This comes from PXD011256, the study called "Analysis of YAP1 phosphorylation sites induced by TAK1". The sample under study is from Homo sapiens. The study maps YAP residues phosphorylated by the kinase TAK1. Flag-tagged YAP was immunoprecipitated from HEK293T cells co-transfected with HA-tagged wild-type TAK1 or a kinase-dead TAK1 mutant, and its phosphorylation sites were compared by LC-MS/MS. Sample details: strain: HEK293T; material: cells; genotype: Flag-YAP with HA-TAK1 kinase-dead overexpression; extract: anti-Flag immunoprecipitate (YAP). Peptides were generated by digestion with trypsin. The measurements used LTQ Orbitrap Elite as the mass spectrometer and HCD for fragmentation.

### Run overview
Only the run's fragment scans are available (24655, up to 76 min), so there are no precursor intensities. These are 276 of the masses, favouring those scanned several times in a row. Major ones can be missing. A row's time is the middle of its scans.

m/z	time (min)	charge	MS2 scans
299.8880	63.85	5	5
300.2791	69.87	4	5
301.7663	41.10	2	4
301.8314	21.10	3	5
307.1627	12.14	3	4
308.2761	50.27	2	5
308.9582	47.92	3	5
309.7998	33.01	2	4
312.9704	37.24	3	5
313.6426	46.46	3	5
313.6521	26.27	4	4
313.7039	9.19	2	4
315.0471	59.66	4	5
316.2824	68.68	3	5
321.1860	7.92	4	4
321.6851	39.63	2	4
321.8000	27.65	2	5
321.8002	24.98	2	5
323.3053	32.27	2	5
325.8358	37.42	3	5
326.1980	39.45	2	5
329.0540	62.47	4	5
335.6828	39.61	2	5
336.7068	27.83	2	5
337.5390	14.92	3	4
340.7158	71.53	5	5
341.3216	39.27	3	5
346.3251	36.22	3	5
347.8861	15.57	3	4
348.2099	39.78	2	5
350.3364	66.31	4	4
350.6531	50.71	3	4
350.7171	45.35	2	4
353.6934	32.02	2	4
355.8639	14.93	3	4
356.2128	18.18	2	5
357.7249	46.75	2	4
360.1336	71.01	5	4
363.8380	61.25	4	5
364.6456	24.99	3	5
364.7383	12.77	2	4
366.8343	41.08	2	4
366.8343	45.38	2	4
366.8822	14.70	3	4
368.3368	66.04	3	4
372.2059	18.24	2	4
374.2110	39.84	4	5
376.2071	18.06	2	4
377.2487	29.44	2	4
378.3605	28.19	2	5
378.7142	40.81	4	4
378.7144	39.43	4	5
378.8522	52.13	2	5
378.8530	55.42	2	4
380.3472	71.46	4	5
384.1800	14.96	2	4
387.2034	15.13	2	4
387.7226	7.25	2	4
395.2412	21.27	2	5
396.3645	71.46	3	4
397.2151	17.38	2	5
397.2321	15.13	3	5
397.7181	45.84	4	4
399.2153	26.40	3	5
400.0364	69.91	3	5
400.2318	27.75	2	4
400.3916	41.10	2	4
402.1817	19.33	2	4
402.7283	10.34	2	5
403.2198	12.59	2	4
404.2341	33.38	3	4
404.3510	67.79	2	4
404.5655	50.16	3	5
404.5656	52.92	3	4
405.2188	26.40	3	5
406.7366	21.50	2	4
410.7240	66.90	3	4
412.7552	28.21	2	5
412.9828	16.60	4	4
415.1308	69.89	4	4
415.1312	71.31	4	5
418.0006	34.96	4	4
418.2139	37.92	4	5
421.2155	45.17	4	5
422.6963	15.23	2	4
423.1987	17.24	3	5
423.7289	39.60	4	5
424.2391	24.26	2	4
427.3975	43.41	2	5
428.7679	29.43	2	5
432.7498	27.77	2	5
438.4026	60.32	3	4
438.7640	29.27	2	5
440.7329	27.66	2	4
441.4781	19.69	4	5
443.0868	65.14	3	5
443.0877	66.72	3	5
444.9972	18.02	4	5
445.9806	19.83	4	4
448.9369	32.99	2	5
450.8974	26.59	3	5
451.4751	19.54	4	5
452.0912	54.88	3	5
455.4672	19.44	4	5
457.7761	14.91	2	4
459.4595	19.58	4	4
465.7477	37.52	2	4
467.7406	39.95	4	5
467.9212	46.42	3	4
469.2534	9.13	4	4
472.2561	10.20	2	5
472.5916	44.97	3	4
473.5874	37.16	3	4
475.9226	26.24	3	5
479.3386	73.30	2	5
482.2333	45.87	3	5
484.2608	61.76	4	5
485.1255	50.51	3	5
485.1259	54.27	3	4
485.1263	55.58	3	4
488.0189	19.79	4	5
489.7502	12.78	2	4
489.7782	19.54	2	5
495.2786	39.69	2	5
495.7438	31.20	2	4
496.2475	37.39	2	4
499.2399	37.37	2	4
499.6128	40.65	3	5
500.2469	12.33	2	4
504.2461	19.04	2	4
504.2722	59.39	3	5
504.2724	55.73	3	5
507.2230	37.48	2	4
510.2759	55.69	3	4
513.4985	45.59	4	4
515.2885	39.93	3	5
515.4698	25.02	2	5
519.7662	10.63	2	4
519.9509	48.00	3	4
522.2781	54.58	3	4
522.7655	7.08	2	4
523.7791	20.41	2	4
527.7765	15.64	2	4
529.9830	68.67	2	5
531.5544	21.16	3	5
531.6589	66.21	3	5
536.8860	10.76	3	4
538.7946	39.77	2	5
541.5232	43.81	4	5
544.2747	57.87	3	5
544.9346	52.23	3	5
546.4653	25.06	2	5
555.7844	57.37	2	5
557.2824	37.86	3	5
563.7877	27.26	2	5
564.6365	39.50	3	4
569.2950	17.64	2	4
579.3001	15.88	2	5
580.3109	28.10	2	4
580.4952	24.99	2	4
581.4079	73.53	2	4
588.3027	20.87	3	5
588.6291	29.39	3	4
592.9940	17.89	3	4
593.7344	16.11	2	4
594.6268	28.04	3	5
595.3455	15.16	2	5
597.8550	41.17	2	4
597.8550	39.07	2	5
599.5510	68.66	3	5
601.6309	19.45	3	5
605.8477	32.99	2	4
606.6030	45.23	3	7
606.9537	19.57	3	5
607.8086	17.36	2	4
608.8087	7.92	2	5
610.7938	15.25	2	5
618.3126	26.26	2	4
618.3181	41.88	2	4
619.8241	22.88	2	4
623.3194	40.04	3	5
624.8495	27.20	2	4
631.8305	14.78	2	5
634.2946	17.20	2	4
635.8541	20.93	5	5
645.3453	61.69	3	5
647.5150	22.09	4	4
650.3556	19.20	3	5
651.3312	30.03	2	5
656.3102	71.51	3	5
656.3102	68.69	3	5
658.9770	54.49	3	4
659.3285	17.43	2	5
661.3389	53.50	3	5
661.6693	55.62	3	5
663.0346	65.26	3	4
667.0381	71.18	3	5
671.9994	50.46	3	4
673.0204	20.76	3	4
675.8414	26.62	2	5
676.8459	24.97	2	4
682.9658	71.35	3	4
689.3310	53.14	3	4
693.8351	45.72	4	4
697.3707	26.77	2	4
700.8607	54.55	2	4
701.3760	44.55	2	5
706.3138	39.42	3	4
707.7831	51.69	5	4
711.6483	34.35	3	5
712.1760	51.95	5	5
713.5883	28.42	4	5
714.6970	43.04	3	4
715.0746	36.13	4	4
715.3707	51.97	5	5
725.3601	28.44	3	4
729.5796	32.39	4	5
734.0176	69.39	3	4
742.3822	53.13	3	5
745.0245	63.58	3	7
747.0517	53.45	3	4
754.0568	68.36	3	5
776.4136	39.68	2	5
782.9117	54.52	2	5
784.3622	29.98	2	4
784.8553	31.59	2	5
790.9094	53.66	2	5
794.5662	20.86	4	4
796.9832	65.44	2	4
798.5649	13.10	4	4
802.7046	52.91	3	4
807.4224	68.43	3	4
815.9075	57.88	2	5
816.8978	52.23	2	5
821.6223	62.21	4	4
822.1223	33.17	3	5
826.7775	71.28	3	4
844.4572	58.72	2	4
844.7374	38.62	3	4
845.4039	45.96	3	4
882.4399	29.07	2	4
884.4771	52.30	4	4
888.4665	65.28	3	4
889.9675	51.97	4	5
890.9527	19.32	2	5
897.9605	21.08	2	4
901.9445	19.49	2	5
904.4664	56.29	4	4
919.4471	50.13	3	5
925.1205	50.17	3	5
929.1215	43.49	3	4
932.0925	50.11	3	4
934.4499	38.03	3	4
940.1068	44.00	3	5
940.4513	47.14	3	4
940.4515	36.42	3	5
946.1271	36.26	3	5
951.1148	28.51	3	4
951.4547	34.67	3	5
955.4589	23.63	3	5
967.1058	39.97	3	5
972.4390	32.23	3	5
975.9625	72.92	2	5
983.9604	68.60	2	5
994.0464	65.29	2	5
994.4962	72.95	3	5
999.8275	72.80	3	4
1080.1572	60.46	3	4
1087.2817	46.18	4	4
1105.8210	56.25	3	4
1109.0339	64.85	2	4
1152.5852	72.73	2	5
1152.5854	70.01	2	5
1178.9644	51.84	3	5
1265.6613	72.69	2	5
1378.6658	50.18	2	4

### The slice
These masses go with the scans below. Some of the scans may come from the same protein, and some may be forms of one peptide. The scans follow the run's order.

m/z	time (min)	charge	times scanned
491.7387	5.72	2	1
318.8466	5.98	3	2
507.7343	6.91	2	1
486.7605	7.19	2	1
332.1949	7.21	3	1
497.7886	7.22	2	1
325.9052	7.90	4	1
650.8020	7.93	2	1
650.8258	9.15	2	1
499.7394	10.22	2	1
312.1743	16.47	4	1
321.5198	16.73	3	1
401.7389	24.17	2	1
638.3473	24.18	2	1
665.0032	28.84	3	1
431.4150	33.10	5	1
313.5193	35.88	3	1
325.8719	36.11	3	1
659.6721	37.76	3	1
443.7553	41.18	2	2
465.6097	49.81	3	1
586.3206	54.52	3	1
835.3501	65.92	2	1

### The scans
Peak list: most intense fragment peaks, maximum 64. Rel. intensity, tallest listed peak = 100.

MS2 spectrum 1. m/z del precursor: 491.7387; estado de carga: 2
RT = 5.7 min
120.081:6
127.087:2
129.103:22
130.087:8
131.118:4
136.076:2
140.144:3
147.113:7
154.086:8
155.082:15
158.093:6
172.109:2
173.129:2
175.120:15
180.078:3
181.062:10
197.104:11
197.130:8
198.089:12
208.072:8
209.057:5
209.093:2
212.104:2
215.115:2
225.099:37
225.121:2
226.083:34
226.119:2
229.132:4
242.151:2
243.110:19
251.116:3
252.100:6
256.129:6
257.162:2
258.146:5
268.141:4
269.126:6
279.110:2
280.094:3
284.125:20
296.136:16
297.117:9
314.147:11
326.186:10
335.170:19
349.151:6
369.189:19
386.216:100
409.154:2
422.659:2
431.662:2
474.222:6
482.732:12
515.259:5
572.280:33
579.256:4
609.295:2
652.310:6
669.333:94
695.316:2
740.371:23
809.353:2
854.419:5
Proposed peptide: QNAPGEPGGR (0.99)
From: ATP-dependent DNA helicase DDX31 (DDX31, Q9H8H2)
Interpreted peaks:
m/z 175.120: y1 +R
m/z 386.216: y4 +PGG
m/z 515.259: y5 +E
m/z 572.280: y6 +G
m/z 669.333: y7 +P
m/z 335.170: y7^2
m/z 740.371: y8 +A
m/z 854.419: y9 +N
m/z 243.110: b2 +QN
m/z 314.147: b3 +A
m/z 158.093: y1-NH3
m/z 369.189: y4-NH3
m/z 652.310: y7-NH3
m/z 225.099: b2-H2O
m/z 226.083: b2-NH3
m/z 296.136: b3-H2O
m/z 297.117: b3-NH3
m/z 579.256: b6-H2O
m/z 215.115: a2
m/z 482.732: p-H2O^2
m/z 127.087: int PG-CO
m/z 155.082: int PG
m/z 212.104: int PGG
m/z 226.119: int APG
m/z 284.125: int PGE

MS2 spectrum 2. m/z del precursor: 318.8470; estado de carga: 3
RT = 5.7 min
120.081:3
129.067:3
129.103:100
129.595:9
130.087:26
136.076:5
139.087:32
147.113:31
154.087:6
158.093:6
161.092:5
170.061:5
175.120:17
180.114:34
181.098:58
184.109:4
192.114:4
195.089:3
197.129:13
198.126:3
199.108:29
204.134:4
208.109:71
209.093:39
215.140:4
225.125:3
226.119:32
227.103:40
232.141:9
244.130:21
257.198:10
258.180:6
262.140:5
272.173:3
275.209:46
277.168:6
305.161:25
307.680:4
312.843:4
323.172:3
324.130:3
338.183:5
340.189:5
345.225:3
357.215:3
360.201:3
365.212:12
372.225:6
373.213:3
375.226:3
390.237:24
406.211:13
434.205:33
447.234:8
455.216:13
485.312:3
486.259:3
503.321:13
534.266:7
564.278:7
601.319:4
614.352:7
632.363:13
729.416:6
Proposed peptide: QPPEIDKK (0.99)
From: Protein LYRIC (MTDH, Q86UE4)
Interpreted peaks:
m/z 147.113: y1 +K
m/z 275.209: y2 +K
m/z 390.237: y3 +D
m/z 503.321: y4 +I
m/z 632.363: y5 +E
m/z 729.416: y6 +P
m/z 365.212: y6^2
m/z 226.119: b2 +QP
m/z 323.172: b3 +P
m/z 129.103: y1-H2O
m/z 130.087: y1-NH3
m/z 257.198: y2-H2O
m/z 258.180: y2-NH3
m/z 129.595: y2-NH3^2
m/z 372.225: y3-H2O
m/z 373.213: y3-NH3
m/z 485.312: y4-H2O
m/z 614.352: y5-H2O
m/z 307.680: y5-H2O^2
m/z 208.109: b2-H2O
m/z 209.093: b2-NH3
m/z 305.161: b3-H2O
m/z 434.205: b4-H2O
m/z 198.126: a2
m/z 312.843: p-H2O^3
m/z 199.108: int PE-CO
m/z 227.103: int PE
m/z 244.130: int DK
m/z 340.189: int PEI
m/z 357.215: int IDK
m/z 455.216: int PEID
m/z 486.259: int EIDK

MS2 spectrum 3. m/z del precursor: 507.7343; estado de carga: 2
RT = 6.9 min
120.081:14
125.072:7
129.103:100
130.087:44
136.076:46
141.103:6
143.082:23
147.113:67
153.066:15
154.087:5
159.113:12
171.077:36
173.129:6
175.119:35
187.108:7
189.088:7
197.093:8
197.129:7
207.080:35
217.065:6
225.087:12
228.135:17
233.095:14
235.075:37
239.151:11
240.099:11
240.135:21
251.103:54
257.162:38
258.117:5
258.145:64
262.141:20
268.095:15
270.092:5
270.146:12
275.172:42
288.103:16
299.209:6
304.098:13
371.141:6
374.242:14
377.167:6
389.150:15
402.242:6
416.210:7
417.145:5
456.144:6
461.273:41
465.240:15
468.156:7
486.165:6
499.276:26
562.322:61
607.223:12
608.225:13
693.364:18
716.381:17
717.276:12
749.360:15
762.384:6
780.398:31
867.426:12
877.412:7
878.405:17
Proposed peptide: M(ox)SSMTSVQK (0.99)
From: ATP-dependent DNA helicase DDX31 (DDX31, Q9H8H2)
Interpreted peaks:
m/z 147.113: y1 +K
m/z 275.172: y2 +Q
m/z 374.242: y3 +V
m/z 461.273: y4 +S
m/z 562.322: y5 +T
m/z 693.364: y6 +M
m/z 780.398: y7 +S
m/z 867.426: y8 +S
m/z 235.075: b2 +M(ox)S
m/z 129.103: y1-H2O
m/z 130.087: y1-NH3
m/z 257.162: y2-H2O
m/z 258.145: y2-NH3
m/z 762.384: y7-H2O
m/z 171.077: b2-CH4SO
m/z 217.065: b2-H2O
m/z 304.098: b3-H2O
m/z 389.150: b4-CH4SO
m/z 207.080: a2

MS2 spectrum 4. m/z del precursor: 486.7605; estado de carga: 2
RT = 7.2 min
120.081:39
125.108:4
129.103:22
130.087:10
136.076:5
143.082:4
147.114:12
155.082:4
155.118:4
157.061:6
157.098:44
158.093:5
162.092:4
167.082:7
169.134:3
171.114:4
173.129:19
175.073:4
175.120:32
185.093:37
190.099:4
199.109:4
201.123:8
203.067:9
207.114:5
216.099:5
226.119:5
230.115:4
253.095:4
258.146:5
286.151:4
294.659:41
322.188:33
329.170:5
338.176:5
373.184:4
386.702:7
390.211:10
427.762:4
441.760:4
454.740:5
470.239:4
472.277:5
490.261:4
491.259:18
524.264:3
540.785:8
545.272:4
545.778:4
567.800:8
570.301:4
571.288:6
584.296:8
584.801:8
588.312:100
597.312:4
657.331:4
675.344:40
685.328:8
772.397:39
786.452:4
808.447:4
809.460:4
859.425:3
Proposed peptide: LSPSPTSQR (0.99)
From: Prelamin-A/C (LMNA, P02545)
Interpreted peaks:
m/z 175.120: y1 +R
m/z 390.211: y3 +SQ
m/z 491.259: y4 +T
m/z 588.312: y5 +P
m/z 294.659: y5^2
m/z 675.344: y6 +S
m/z 338.176: y6^2
m/z 772.397: y7 +P
m/z 386.702: y7^2
m/z 859.425: y8 +S
m/z 201.123: b2 +LS
m/z 158.093: y1-NH3
m/z 286.151: y2-NH3
m/z 373.184: y3-NH3
m/z 570.301: y5-H2O
m/z 571.288: y5-NH3
m/z 657.331: y6-H2O
m/z 329.170: y6-H2O^2
m/z 173.129: a2
m/z 157.098: int SP-CO
m/z 167.082: int SP-H2O
m/z 171.114: int PT-CO
m/z 185.093: int SP
m/z 199.109: int PT
m/z 216.099: int SQ

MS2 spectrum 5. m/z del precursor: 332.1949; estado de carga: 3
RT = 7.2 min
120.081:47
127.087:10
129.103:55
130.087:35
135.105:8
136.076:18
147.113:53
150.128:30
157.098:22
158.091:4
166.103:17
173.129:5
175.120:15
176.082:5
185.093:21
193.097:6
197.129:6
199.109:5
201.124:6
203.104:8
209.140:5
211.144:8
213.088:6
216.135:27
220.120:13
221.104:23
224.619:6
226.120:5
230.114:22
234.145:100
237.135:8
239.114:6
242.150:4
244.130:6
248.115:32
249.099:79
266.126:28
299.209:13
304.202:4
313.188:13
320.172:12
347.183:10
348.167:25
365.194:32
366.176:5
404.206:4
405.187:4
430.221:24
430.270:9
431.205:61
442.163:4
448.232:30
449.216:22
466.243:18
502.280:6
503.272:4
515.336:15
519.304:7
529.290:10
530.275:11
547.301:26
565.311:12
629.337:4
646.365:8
Proposed peptide: QHVTVVPSK (0.99)
From: ATP-dependent DNA helicase DDX31 (DDX31, Q9H8H2)
Interpreted peaks:
m/z 147.113: y1 +K
m/z 234.145: y2 +S
m/z 166.103: y3^2 +P
m/z 430.270: y4 +V
m/z 266.126: b2 +QH
m/z 365.194: b3 +V
m/z 466.243: b4 +T
m/z 565.311: b5 +V
m/z 129.103: y1-H2O
m/z 130.087: y1-NH3
m/z 216.135: y2-H2O
m/z 313.188: y3-H2O
m/z 157.098: y3-H2O^2
m/z 248.115: b2-H2O
m/z 249.099: b2-NH3
m/z 347.183: b3-H2O
m/z 348.167: b3-NH3
m/z 448.232: b4-H2O
m/z 449.216: b4-NH3
m/z 224.619: b4-H2O^2
m/z 547.301: b5-H2O
m/z 646.365: b6-H2O
m/z 173.129: int VT-CO
m/z 185.093: int PS
m/z 197.129: int VP
m/z 201.124: int VT
m/z 209.140: int HV-CO
m/z 237.135: int HV

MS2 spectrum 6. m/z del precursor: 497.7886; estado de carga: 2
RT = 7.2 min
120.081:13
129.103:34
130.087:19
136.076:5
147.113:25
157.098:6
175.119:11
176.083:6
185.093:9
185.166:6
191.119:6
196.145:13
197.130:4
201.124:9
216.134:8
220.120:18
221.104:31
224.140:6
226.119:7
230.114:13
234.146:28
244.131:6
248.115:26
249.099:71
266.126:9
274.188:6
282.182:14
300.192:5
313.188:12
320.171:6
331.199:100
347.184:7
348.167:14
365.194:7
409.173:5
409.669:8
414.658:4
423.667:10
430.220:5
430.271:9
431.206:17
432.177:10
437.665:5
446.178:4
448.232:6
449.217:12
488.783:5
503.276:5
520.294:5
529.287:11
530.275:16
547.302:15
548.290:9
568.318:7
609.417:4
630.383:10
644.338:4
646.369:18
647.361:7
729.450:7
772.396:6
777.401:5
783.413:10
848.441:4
Same neutral mass as scan 5, at another charge and at about the same time. Recurring here: that scan's b2, b3, y1, y2 and y4.
Proposed peptide: QHVTVVPSK (0.99)
From: ATP-dependent DNA helicase DDX31 (DDX31, Q9H8H2)
Interpreted peaks:
m/z 147.113: y1 +K
m/z 234.146: y2 +S
m/z 331.199: y3 +P
m/z 430.271: y4 +V
m/z 630.383: y6 +TV
m/z 729.450: y7 +V
m/z 266.126: b2 +QH
m/z 365.194: b3 +V
m/z 129.103: y1-H2O
m/z 130.087: y1-NH3
m/z 216.134: y2-H2O
m/z 313.188: y3-H2O
m/z 248.115: b2-H2O
m/z 249.099: b2-NH3
m/z 347.184: b3-H2O
m/z 348.167: b3-NH3
m/z 448.232: b4-H2O
m/z 449.217: b4-NH3
m/z 547.302: b5-H2O
m/z 646.369: b6-H2O
m/z 488.783: p-H2O^2
m/z 157.098: int PS-CO
m/z 185.093: int PS
m/z 197.130: int VP
m/z 201.124: int VT
m/z 282.182: int VTV-H2O
m/z 300.192: int VTV

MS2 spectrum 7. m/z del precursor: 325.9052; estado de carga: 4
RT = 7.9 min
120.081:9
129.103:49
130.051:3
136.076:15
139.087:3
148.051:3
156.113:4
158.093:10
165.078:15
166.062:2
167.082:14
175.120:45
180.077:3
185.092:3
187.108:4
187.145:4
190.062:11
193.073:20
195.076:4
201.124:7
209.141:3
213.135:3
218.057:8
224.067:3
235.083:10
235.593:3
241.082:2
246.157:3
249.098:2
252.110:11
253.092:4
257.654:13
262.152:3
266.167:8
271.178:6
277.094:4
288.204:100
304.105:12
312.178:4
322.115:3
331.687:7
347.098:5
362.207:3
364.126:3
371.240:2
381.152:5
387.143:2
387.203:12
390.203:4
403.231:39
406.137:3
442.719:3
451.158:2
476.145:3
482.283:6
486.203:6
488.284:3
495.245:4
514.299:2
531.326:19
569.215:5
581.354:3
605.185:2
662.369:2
Proposed peptide: NHEEEMKDLR (0.99)
From: Keratin, type I cytoskeletal 10 (KRT10, P13645) (or a close relative), a common contaminant
Interpreted peaks:
m/z 175.120: y1 +R
m/z 288.204: y2 +L
m/z 403.231: y3 +D
m/z 531.326: y4 +K
m/z 266.167: y4^2
m/z 662.369: y5 +M
m/z 331.687: y5^2
m/z 252.110: b2 +NH
m/z 381.152: b3 +E
m/z 158.093: y1-NH3
m/z 271.178: y2-NH3
m/z 514.299: y4-NH3
m/z 257.654: y4-NH3^2
m/z 387.203: y6-H2O^2
m/z 235.083: b2-NH3
m/z 364.126: b3-NH3

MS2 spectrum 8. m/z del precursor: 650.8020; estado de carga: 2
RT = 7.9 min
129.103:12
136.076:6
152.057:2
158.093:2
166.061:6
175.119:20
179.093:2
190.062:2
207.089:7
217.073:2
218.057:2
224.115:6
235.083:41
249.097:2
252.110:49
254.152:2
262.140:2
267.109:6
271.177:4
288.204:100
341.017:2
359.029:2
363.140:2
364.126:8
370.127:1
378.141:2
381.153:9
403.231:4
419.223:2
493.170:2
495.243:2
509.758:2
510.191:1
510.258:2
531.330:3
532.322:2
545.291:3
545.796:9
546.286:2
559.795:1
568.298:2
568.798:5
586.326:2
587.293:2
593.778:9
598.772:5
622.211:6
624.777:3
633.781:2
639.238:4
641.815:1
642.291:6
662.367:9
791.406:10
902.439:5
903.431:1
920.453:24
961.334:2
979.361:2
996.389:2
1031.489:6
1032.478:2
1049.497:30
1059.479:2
The same neutral mass as scan 7, in a different charge state and at about the same time. The peaks in common include that scan's b2, b3, y1, y2, y3, y4 and y5.
Proposed peptide: NHEEEMKDLR (0.99)
From: Keratin, type I cytoskeletal 10 (KRT10, P13645) (or a close relative), a common contaminant
Interpreted peaks:
m/z 175.119: y1 +R
m/z 288.204: y2 +L
m/z 403.231: y3 +D
m/z 531.330: y4 +K
m/z 662.367: y5 +M
m/z 791.406: y6 +E
m/z 920.453: y7 +E
m/z 1049.497: y8 +E
m/z 593.778: y9^2 +H
m/z 252.110: b2 +NH
m/z 381.153: b3 +E
m/z 510.191: b4 +E
m/z 639.238: b5 +E
m/z 158.093: y1-NH3
m/z 271.177: y2-NH3
m/z 902.439: y7-H2O
m/z 903.431: y7-NH3
m/z 1031.489: y8-H2O
m/z 1032.478: y8-NH3
m/z 235.083: b2-NH3
m/z 363.140: b3-H2O
m/z 364.126: b3-NH3
m/z 493.170: b4-NH3
m/z 622.211: b5-NH3
m/z 224.115: a2
m/z 642.291: p-NH3^2
m/z 249.097: int HE-H2O
m/z 267.109: int HE

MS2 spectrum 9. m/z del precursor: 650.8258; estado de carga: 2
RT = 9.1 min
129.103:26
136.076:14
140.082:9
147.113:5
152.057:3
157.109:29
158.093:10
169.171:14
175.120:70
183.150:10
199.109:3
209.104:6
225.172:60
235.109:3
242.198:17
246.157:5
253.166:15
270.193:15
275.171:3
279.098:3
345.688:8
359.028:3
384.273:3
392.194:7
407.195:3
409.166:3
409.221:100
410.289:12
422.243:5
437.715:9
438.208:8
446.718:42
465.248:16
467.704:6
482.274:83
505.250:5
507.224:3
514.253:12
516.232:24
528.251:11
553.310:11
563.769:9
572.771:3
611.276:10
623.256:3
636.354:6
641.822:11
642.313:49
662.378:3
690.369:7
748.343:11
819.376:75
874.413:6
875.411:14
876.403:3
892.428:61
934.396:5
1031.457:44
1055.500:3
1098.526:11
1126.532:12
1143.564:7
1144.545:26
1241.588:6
Proposed peptide: RLPDAHSDYAR (0.99)
From: RNA-binding protein 14 (RBM14, Q96PK6)
Interpreted peaks:
m/z 175.120: y1 +R
m/z 246.157: y2 +A
m/z 409.221: y3 +Y
m/z 611.276: y5 +SD
m/z 748.343: y6 +H
m/z 819.376: y7 +A
m/z 934.396: y8 +D
m/z 467.704: y8^2
m/z 1031.457: y9 +P
m/z 516.232: y9^2
m/z 1144.545: y10 +L
m/z 572.771: y10^2
m/z 270.193: b2 +RL
m/z 482.274: b4 +PD
m/z 553.310: b5 +A
m/z 690.369: b6 +H
m/z 345.688: b6^2
m/z 892.428: b8 +SD
m/z 446.718: b8^2
m/z 1055.500: b9 +Y
m/z 528.251: b9^2
m/z 1126.532: b10 +A
m/z 563.769: b10^2
m/z 157.109: y1-H2O
m/z 158.093: y1-NH3
m/z 392.194: y3-NH3
m/z 507.224: y4-NH3
m/z 253.166: b2-NH3
m/z 465.248: b4-NH3
m/z 874.413: b8-H2O
m/z 437.715: b8-H2O^2
m/z 438.208: b8-NH3^2
m/z 242.198: a2
m/z 662.378: a6
m/z 641.822: p-H2O^2
m/z 642.313: p-NH3^2
m/z 209.104: int AH
m/z 235.109: int YA
m/z 279.098: int DY
m/z 136.076: immonium Y

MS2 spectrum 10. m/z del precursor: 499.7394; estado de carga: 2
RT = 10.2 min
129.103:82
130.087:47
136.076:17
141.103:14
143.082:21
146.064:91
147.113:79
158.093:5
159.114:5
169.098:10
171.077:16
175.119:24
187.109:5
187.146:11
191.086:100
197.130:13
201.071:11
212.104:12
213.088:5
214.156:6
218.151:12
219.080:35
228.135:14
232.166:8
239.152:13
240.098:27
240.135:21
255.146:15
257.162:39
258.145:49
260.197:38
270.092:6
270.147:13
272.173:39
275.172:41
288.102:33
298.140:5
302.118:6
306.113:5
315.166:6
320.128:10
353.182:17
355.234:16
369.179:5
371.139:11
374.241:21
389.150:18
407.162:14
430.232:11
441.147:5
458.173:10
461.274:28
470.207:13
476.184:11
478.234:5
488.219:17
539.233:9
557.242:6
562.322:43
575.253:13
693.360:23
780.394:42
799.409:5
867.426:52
Compared with scan 3, this peptide measures about 15.99 Da lighter. Recurring here: that scan's y1, y2, y3, y4, y5, y6, y7 and y8. Moved by the same mass: that scan's b2 to 219.080.
Proposed peptide: MSSMTSVQK (0.99)
From: ATP-dependent DNA helicase DDX31 (DDX31, Q9H8H2)
Interpreted peaks:
m/z 147.113: y1 +K
m/z 275.172: y2 +Q
m/z 374.241: y3 +V
m/z 461.274: y4 +S
m/z 562.322: y5 +T
m/z 693.360: y6 +M
m/z 780.394: y7 +S
m/z 867.426: y8 +S
m/z 219.080: b2 +MS
m/z 306.113: b3 +S
m/z 129.103: y1-H2O
m/z 130.087: y1-NH3
m/z 257.162: y2-H2O
m/z 258.145: y2-NH3
m/z 201.071: b2-H2O
m/z 288.102: b3-H2O
m/z 191.086: a2
m/z 159.114: int SV-CO
m/z 169.098: int SV-H2O
m/z 187.109: int SV
m/z 228.135: int VQ
m/z 302.118: int SMT-H2O
m/z 315.166: int SVQ
m/z 320.128: int SMT
m/z 407.162: int SSMT

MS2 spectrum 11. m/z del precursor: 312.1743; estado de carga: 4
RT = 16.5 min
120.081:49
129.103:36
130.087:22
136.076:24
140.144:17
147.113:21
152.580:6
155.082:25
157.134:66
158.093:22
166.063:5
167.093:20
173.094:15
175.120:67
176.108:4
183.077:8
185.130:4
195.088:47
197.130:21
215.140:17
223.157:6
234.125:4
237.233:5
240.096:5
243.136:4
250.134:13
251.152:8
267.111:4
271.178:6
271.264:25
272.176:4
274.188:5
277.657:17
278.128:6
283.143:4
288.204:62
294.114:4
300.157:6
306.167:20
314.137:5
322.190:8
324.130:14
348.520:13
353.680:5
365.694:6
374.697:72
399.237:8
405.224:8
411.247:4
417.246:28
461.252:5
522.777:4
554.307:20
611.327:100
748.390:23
Proposed peptide: AIEALHGHELR (0.99)
From: RNA-binding protein 14 (RBM14, Q96PK6)
Interpreted peaks:
m/z 175.120: y1 +R
m/z 288.204: y2 +L
m/z 417.246: y3 +E
m/z 554.307: y4 +H
m/z 277.657: y4^2
m/z 611.327: y5 +G
m/z 306.167: y5^2
m/z 748.390: y6 +H
m/z 374.697: y6^2
m/z 250.134: y6^3
m/z 185.130: b2 +AI
m/z 158.093: y1-NH3
m/z 271.178: y2-NH3
m/z 399.237: y3-H2O
m/z 365.694: y6-H2O^2
m/z 157.134: a2
m/z 167.093: int HG-CO
m/z 195.088: int HG
m/z 215.140: int IE-CO
m/z 223.157: int LH-CO
m/z 243.136: int IE
m/z 251.152: int LH
m/z 267.111: int HE
m/z 322.190: int ALH
m/z 324.130: int GHE

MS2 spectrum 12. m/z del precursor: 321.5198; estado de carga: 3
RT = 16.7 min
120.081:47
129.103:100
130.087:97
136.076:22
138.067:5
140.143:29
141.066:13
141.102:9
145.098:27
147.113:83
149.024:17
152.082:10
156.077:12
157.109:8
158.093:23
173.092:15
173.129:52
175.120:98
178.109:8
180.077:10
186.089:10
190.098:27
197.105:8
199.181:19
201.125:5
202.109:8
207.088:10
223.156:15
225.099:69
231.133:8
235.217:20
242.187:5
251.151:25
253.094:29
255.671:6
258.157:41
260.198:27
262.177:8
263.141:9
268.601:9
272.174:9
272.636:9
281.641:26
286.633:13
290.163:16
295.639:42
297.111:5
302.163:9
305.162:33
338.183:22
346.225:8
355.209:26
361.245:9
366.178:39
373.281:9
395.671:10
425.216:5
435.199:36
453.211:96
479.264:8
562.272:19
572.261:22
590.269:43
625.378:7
Proposed peptide: HSLDHLLK (0.99)
From: Exosome complex component 10 (EXOSC10, Q01780)
Interpreted peaks:
m/z 147.113: y1 +K
m/z 260.198: y2 +L
m/z 373.281: y3 +L
m/z 255.671: y4^2 +H
m/z 225.099: b2 +HS
m/z 338.183: b3 +L
m/z 453.211: b4 +D
m/z 590.269: b5 +H
m/z 295.639: b5^2
m/z 129.103: y1-H2O
m/z 130.087: y1-NH3
m/z 242.187: y2-H2O
m/z 207.088: b2-H2O
m/z 435.199: b4-H2O
m/z 572.261: b5-H2O
m/z 286.633: b5-H2O^2
m/z 197.105: a2
m/z 425.216: a4
m/z 562.272: a5
m/z 366.178: int LDH
m/z 479.264: int LDHL

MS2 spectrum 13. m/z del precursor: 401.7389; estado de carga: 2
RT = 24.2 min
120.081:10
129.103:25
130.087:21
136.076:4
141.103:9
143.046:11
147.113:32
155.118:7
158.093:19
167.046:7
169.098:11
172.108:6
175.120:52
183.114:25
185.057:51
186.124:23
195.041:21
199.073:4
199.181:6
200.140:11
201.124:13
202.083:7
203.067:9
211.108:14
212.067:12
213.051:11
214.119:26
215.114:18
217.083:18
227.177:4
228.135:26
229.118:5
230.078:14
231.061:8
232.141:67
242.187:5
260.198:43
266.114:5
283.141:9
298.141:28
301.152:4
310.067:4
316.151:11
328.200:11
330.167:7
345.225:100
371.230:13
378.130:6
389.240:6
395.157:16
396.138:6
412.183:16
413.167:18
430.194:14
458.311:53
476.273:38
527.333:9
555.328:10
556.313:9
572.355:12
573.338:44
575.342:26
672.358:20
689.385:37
Proposed peptide: INVSEIK (0.99)
From: ATP-dependent DNA helicase DDX31 (DDX31, Q9H8H2)
Interpreted peaks:
m/z 147.113: y1 +K
m/z 260.198: y2 +I
m/z 389.240: y3 +E
m/z 476.273: y4 +S
m/z 575.342: y5 +V
m/z 689.385: y6 +N
m/z 228.135: b2 +IN
m/z 129.103: y1-H2O
m/z 130.087: y1-NH3
m/z 242.187: y2-H2O
m/z 371.230: y3-H2O
m/z 672.358: y6-NH3
m/z 211.108: b2-NH3
m/z 200.140: a2
m/z 283.141: int NVS-H2O
m/z 298.141: int VSE-H2O
m/z 301.152: int NVS
m/z 316.151: int VSE
m/z 330.167: int SEI
m/z 430.194: int NVSE

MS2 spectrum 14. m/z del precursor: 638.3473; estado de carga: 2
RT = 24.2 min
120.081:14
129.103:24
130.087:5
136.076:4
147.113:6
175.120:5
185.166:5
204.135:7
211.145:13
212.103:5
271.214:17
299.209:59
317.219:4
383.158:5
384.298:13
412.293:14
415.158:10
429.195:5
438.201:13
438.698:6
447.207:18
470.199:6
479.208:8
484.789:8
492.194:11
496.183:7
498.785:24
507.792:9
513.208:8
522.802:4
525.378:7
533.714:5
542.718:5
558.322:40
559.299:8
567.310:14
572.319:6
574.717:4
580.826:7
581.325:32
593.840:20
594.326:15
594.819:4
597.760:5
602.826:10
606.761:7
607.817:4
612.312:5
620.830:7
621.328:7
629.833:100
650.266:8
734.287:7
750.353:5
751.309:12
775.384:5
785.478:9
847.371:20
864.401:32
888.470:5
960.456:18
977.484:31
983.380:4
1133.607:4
Proposed peptide: unassigned

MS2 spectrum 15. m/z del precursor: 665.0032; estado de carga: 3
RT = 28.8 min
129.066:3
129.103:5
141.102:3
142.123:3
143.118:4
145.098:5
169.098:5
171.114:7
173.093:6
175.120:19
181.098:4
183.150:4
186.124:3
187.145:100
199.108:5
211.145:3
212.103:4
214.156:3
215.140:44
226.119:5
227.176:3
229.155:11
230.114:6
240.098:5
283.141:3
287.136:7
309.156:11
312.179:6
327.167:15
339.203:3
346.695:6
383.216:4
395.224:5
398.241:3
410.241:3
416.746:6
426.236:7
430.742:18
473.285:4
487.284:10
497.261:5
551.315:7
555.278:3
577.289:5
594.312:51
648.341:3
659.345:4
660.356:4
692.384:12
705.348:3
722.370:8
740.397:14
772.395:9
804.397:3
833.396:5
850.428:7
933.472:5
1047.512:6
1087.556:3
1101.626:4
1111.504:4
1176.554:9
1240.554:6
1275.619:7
Proposed peptide: TILPTQVENM(ox)QQPNAHR (0.99)
From: Single-strand DNA endonuclease ASTE1 (ASTE1, Q2TB18)
Interpreted peaks:
m/z 175.120: y1 +R
m/z 312.179: y2 +H
m/z 383.216: y3 +A
m/z 497.261: y4 +N
m/z 594.312: y5 +P
m/z 722.370: y6 +Q
m/z 850.428: y7 +Q
m/z 1111.504: y9 +NM(ox)
m/z 1240.554: y10 +E
m/z 833.396: y14^2
m/z 215.140: b2 +TI
m/z 577.289: y5-NH3
m/z 705.348: y6-NH3
m/z 933.472: y8-CH4SO
m/z 1047.512: y9-CH4SO
m/z 1176.554: y10-CH4SO
m/z 1275.619: y11-CH4SO
m/z 187.145: a2
m/z 171.114: int PT-CO
m/z 181.098: int PT-H2O
m/z 183.150: int LP-CO
m/z 199.108: int PT
m/z 211.145: int LP
m/z 212.103: int PN
m/z 226.119: int QP
m/z 227.176: int IL
m/z 230.114: int TQ
m/z 283.141: int PNA
m/z 309.156: int PTQ-H2O
m/z 327.167: int PTQ
m/z 426.236: int PTQV
m/z 555.278: int PTQVE

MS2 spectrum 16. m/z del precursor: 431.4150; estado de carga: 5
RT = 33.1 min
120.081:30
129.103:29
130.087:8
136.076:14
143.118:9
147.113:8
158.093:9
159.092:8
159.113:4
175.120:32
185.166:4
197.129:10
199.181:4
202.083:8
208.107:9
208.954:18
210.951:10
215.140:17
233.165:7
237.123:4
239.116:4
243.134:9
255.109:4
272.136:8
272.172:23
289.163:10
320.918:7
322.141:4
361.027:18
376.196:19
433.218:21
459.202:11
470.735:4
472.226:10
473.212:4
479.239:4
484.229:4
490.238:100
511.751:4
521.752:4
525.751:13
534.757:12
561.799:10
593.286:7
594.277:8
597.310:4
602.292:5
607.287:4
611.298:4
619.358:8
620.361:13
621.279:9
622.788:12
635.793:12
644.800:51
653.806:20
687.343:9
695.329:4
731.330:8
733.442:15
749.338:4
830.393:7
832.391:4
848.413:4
Proposed peptide: ELMTHHVHTYGLIMGGSNR (0.99)
From: ATP-dependent RNA helicase DDX18 (DDX18, Q9NVP1)
Interpreted peaks:
m/z 175.120: y1 +R
m/z 289.163: y2 +N
m/z 376.196: y3 +S
m/z 433.218: y4 +G
m/z 490.238: y5 +G
m/z 621.279: y6 +M
m/z 243.134: b2 +EL
m/z 749.338: b6
m/z 848.413: b7 +V
m/z 653.806: b11^2
m/z 593.286: b16^3
m/z 158.093: y1-NH3
m/z 272.136: y2-NH3
m/z 208.107: y4-H2O^2
m/z 472.226: y5-H2O
m/z 473.212: y5-NH3
m/z 525.751: y10-NH3^2
m/z 594.277: b5-H2O
m/z 731.330: b6-H2O
m/z 830.393: b7-H2O
m/z 484.229: b8-H2O^2
m/z 534.757: b9-H2O^2
m/z 644.800: b11-H2O^2
m/z 215.140: a2
m/z 202.083: int SN
m/z 239.116: int TH
m/z 322.141: int TYG
m/z 459.202: int HTYG
m/z 136.076: immonium Y

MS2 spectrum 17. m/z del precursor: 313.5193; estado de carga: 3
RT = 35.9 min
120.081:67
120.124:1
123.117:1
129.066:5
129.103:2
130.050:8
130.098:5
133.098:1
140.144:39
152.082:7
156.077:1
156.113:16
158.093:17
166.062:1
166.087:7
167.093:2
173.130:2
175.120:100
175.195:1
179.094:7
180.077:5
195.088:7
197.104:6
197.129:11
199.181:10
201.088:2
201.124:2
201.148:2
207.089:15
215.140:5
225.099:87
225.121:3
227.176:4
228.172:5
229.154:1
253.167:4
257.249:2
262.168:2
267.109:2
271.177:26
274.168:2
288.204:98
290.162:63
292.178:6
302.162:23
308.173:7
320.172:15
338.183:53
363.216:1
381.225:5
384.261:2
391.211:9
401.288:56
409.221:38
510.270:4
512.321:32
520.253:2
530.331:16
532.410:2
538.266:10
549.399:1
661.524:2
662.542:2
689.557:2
Proposed peptide: HSLAEILR (0.99)
From: ATP-dependent DNA helicase DDX31 (DDX31, Q9H8H2)
Interpreted peaks:
m/z 175.120: y1 +R
m/z 288.204: y2 +L
m/z 401.288: y3 +I
m/z 201.148: y3^2
m/z 530.331: y4 +E
m/z 225.099: b2 +HS
m/z 338.183: b3 +L
m/z 409.221: b4 +A
m/z 538.266: b5 +E
m/z 158.093: y1-NH3
m/z 271.177: y2-NH3
m/z 384.261: y3-NH3
m/z 512.321: y4-H2O
m/z 207.089: b2-H2O
m/z 320.172: b3-H2O
m/z 391.211: b4-H2O
m/z 520.253: b5-H2O
m/z 197.104: a2
m/z 381.225: a4
m/z 510.270: a5
m/z 173.130: int SL-CO
m/z 199.181: int IL-CO
m/z 201.088: int AE
m/z 201.124: int SL
m/z 227.176: int IL

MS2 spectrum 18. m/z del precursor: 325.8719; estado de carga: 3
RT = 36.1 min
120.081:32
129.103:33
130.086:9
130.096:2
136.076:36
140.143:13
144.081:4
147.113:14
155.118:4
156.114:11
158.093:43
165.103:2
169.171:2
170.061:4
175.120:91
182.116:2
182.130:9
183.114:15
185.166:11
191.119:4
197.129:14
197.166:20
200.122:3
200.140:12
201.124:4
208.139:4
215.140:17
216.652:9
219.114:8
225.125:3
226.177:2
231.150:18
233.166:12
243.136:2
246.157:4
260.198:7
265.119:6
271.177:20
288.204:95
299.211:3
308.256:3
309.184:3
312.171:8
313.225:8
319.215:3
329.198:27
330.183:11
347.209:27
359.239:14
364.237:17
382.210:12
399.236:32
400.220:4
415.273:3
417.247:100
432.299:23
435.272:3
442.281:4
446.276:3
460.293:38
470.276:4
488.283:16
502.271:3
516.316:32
Proposed peptide: KAFIVELR (0.99)
From: Mitogen-activated protein kinase kinase kinase 7 (MAP3K7, O43318)
Interpreted peaks:
m/z 175.120: y1 +R
m/z 288.204: y2 +L
m/z 417.247: y3 +E
m/z 516.316: y4 +V
m/z 200.140: b2 +KA
m/z 347.209: b3 +F
m/z 460.293: b4 +I
m/z 158.093: y1-NH3
m/z 271.177: y2-NH3
m/z 399.236: y3-H2O
m/z 400.220: y3-NH3
m/z 200.122: y3-H2O^2
m/z 182.130: b2-H2O
m/z 183.114: b2-NH3
m/z 329.198: b3-H2O
m/z 330.183: b3-NH3
m/z 165.103: b3-H2O^2
m/z 442.281: b4-H2O
m/z 319.215: a3
m/z 432.299: a4
m/z 191.119: int AF-CO
m/z 215.140: int EL-CO
m/z 219.114: int AF
m/z 225.125: int EL-H2O
m/z 243.136: int EL
m/z 120.081: immonium F

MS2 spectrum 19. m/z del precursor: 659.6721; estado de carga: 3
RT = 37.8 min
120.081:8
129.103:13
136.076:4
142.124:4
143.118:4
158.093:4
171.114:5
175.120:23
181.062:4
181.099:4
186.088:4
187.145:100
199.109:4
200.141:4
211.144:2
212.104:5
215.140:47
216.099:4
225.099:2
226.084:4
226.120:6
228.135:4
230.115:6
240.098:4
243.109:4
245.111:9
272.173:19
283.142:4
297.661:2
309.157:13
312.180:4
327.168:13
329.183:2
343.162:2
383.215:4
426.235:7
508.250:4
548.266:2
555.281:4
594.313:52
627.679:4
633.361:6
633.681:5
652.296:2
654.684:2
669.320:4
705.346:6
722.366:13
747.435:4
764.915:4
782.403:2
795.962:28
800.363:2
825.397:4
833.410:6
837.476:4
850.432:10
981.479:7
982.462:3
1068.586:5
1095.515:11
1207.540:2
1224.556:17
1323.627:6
Against scan 15, this peptide measures about 15.99 Da lighter. Shared peaks include that scan's b2, y1, y2, y3, y5, y6 and y7. Shifted by that mass, divided by the ion's charge: that scan's y9 to 1095.515, y10 to 1224.556, y14^2 to 825.397.
Proposed peptide: TILPTQVENMQQPNAHR (0.99)
From: Single-strand DNA endonuclease ASTE1 (ASTE1, Q2TB18)
Interpreted peaks:
m/z 175.120: y1 +R
m/z 312.180: y2 +H
m/z 383.215: y3 +A
m/z 594.313: y5 +PN
m/z 297.661: y5^2
m/z 722.366: y6 +Q
m/z 850.432: y7 +Q
m/z 981.479: y8 +M
m/z 1095.515: y9 +N
m/z 548.266: y9^2
m/z 1224.556: y10 +E
m/z 1323.627: y11 +V
m/z 825.397: y14^2 +PTQ
m/z 215.140: b2 +TI
m/z 158.093: y1-NH3
m/z 705.346: y6-NH3
m/z 833.410: y7-NH3
m/z 1207.540: y10-NH3
m/z 187.145: a2
m/z 171.114: int PT-CO
m/z 181.099: int PT-H2O
m/z 186.088: int NA
m/z 199.109: int PT
m/z 200.141: int QV-CO
m/z 211.144: int LP
m/z 212.104: int PN
m/z 226.120: int QP
m/z 228.135: int QV
m/z 230.115: int TQ
m/z 283.142: int PNA
m/z 309.157: int PTQ-H2O
m/z 327.168: int PTQ
m/z 329.183: int TQV
m/z 343.162: int VEN
m/z 426.235: int PTQV
m/z 555.281: int PTQVE
m/z 669.320: int PTQVEN

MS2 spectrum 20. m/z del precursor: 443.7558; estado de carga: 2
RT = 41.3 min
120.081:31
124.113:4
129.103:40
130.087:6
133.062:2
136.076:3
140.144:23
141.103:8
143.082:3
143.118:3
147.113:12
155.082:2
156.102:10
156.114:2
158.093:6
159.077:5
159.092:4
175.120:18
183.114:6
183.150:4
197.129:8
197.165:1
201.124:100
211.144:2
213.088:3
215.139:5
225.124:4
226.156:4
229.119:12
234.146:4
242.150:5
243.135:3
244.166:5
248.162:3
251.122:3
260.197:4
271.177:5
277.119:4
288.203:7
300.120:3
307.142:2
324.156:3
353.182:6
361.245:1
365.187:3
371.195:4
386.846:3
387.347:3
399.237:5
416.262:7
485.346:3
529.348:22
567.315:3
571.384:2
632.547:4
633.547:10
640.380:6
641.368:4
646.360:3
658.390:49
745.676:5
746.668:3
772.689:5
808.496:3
Proposed peptide: DIELQIR (0.90)
From: Dynamin-1-like protein (DNM1L, O00429)
Interpreted peaks:
m/z 175.120: y1 +R
m/z 288.203: y2 +I
m/z 416.262: y3 +Q
m/z 529.348: y4 +L
m/z 658.390: y5 +E
m/z 229.119: b2 +DI
m/z 158.093: y1-NH3
m/z 271.177: y2-NH3
m/z 399.237: y3-NH3
m/z 640.380: y5-H2O
m/z 641.368: y5-NH3
m/z 201.124: a2
m/z 215.139: int IE-CO
m/z 225.124: int IE-H2O
m/z 242.150: int LQ
m/z 243.135: int IE
m/z 353.182: int ELQ-H2O
m/z 371.195: int ELQ

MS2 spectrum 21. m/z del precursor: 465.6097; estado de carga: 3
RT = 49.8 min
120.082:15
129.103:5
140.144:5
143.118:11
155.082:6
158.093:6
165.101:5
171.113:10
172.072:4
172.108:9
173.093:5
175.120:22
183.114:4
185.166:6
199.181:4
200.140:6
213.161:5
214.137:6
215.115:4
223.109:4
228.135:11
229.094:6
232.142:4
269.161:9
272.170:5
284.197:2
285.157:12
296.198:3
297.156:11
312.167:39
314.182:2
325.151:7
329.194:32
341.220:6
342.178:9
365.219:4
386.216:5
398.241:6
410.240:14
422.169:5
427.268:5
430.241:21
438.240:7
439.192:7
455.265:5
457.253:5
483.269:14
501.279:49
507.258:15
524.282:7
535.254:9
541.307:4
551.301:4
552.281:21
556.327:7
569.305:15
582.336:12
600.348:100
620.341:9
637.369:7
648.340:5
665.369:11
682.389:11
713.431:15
Proposed peptide: LGNGINIIVATPGR (0.99)
From: ATP-dependent RNA helicase DDX18 (DDX18, Q9NVP1)
Interpreted peaks:
m/z 175.120: y1 +R
m/z 232.142: y2 +G
m/z 329.194: y3 +P
m/z 165.101: y3^2
m/z 430.241: y4 +T
m/z 501.279: y5 +A
m/z 600.348: y6 +V
m/z 713.431: y7 +I
m/z 171.113: b2 +LG
m/z 285.157: b3 +N
m/z 342.178: b4 +G
m/z 455.265: b5 +I
m/z 569.305: b6 +N
m/z 682.389: b7 +I
m/z 158.093: y1-NH3
m/z 215.115: y2-NH3
m/z 312.167: y3-NH3
m/z 483.269: y5-H2O
m/z 582.336: y6-H2O
m/z 325.151: b4-NH3
m/z 438.240: b5-NH3
m/z 552.281: b6-NH3
m/z 665.369: b7-NH3
m/z 143.118: a2
m/z 314.182: a4
m/z 427.268: a5
m/z 541.307: a6
m/z 155.082: int PG
m/z 172.072: int GN
m/z 173.093: int AT
m/z 185.166: int IV-CO
m/z 200.140: int IN-CO
m/z 213.161: int IV
m/z 228.135: int IN
m/z 229.094: int GNG
m/z 284.197: int IVA
m/z 341.220: int INI
m/z 398.241: int GINI

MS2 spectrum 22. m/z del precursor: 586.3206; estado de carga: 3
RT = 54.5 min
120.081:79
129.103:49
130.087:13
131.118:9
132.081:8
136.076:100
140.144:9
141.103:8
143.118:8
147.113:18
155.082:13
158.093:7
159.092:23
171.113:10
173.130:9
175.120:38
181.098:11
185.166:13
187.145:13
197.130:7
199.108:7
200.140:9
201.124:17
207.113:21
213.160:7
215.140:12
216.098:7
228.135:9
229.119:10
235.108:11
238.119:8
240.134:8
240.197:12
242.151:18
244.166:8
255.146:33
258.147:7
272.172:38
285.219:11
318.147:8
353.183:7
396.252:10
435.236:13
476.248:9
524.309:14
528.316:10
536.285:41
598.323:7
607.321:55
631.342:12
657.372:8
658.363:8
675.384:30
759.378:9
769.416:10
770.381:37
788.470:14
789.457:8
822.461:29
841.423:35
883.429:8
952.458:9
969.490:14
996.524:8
Proposed peptide: KALQSFIQAYATYPR (0.99)
From: ATP-dependent DNA helicase DDX31 (DDX31, Q9H8H2)
Interpreted peaks:
m/z 175.120: y1 +R
m/z 272.172: y2 +P
m/z 435.236: y3 +Y
m/z 536.285: y4 +T
m/z 607.321: y5 +A
m/z 770.381: y6 +Y
m/z 841.423: y7 +A
m/z 969.490: y8 +Q
m/z 200.140: b2 +KA
m/z 528.316: b5 +LQS
m/z 675.384: b6 +F
m/z 788.470: b7 +I
m/z 158.093: y1-NH3
m/z 255.146: y2-NH3
m/z 952.458: y8-NH3
m/z 657.372: b6-H2O
m/z 658.363: b6-NH3
m/z 207.113: int SF-CO
m/z 216.098: int QS
m/z 235.108: int SF
m/z 242.151: int LQ
m/z 120.081: immonium F
m/z 136.076: immonium Y

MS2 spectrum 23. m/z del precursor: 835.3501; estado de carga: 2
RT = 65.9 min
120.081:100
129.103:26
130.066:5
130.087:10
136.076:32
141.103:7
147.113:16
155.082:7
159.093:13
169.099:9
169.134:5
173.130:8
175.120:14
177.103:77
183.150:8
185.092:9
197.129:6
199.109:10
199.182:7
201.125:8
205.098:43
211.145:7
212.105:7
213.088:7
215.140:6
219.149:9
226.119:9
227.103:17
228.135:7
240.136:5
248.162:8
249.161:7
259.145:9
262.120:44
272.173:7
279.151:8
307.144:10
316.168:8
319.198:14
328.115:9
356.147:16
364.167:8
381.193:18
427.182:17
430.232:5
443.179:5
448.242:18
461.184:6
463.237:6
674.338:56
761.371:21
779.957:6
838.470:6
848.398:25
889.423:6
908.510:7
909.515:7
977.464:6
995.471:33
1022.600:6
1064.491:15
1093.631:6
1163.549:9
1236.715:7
Proposed peptide: not identified

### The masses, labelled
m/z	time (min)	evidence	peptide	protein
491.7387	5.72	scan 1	QNAPGEPGGR	DDX31
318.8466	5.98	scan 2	QPPEIDKK	MTDH
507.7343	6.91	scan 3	M(ox)SSMTSVQK	DDX31
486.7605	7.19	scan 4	LSPSPTSQR	LMNA
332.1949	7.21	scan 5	QHVTVVPSK	DDX31
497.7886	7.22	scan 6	QHVTVVPSK	DDX31
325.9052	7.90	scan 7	NHEEEMKDLR	KRT10 (or a close relative), a contaminant
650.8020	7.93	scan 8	NHEEEMKDLR	KRT10 (or a close relative), a contaminant
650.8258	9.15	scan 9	RLPDAHSDYAR	RBM14
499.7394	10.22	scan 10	MSSMTSVQK	DDX31
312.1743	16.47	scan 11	AIEALHGHELR	RBM14
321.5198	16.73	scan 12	HSLDHLLK	EXOSC10
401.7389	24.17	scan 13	INVSEIK	DDX31
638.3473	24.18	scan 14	not assigned	-
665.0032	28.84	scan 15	TILPTQVENM(ox)QQPNAHR	ASTE1
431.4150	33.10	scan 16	ELMTHHVHTYGLIMGGSNR	DDX18
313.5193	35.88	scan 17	HSLAEILR	DDX31
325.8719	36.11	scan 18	KAFIVELR	MAP3K7
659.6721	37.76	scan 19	TILPTQVENMQQPNAHR	ASTE1
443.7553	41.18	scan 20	DIELQIR	DNM1L
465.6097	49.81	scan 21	LGNGINIIVATPGR	DDX18
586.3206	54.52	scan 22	KALQSFIQAYATYPR	DDX31
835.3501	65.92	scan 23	not assigned	-

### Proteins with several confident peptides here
- Scans 1, 3, 5, 6, 10, 13, 17 and 22: 6 peptides of ATP-dependent DNA helicase DDX31 (DDX31, Q9H8H2). These scans cover residues 251-259, 483-491, 648-654, 713-727, 781-788 and 805-814 of its 851 residues.
- Scans 9 and 11: 2 peptides of RNA-binding protein 14 (RBM14, Q96PK6). These scans cover residues 51-61 and 637-647 of its 669 residues.
- Scans 16 and 21: 2 peptides of ATP-dependent RNA helicase DDX18 (DDX18, Q9NVP1). These scans cover residues 273-291 and 298-311 of its 670 residues.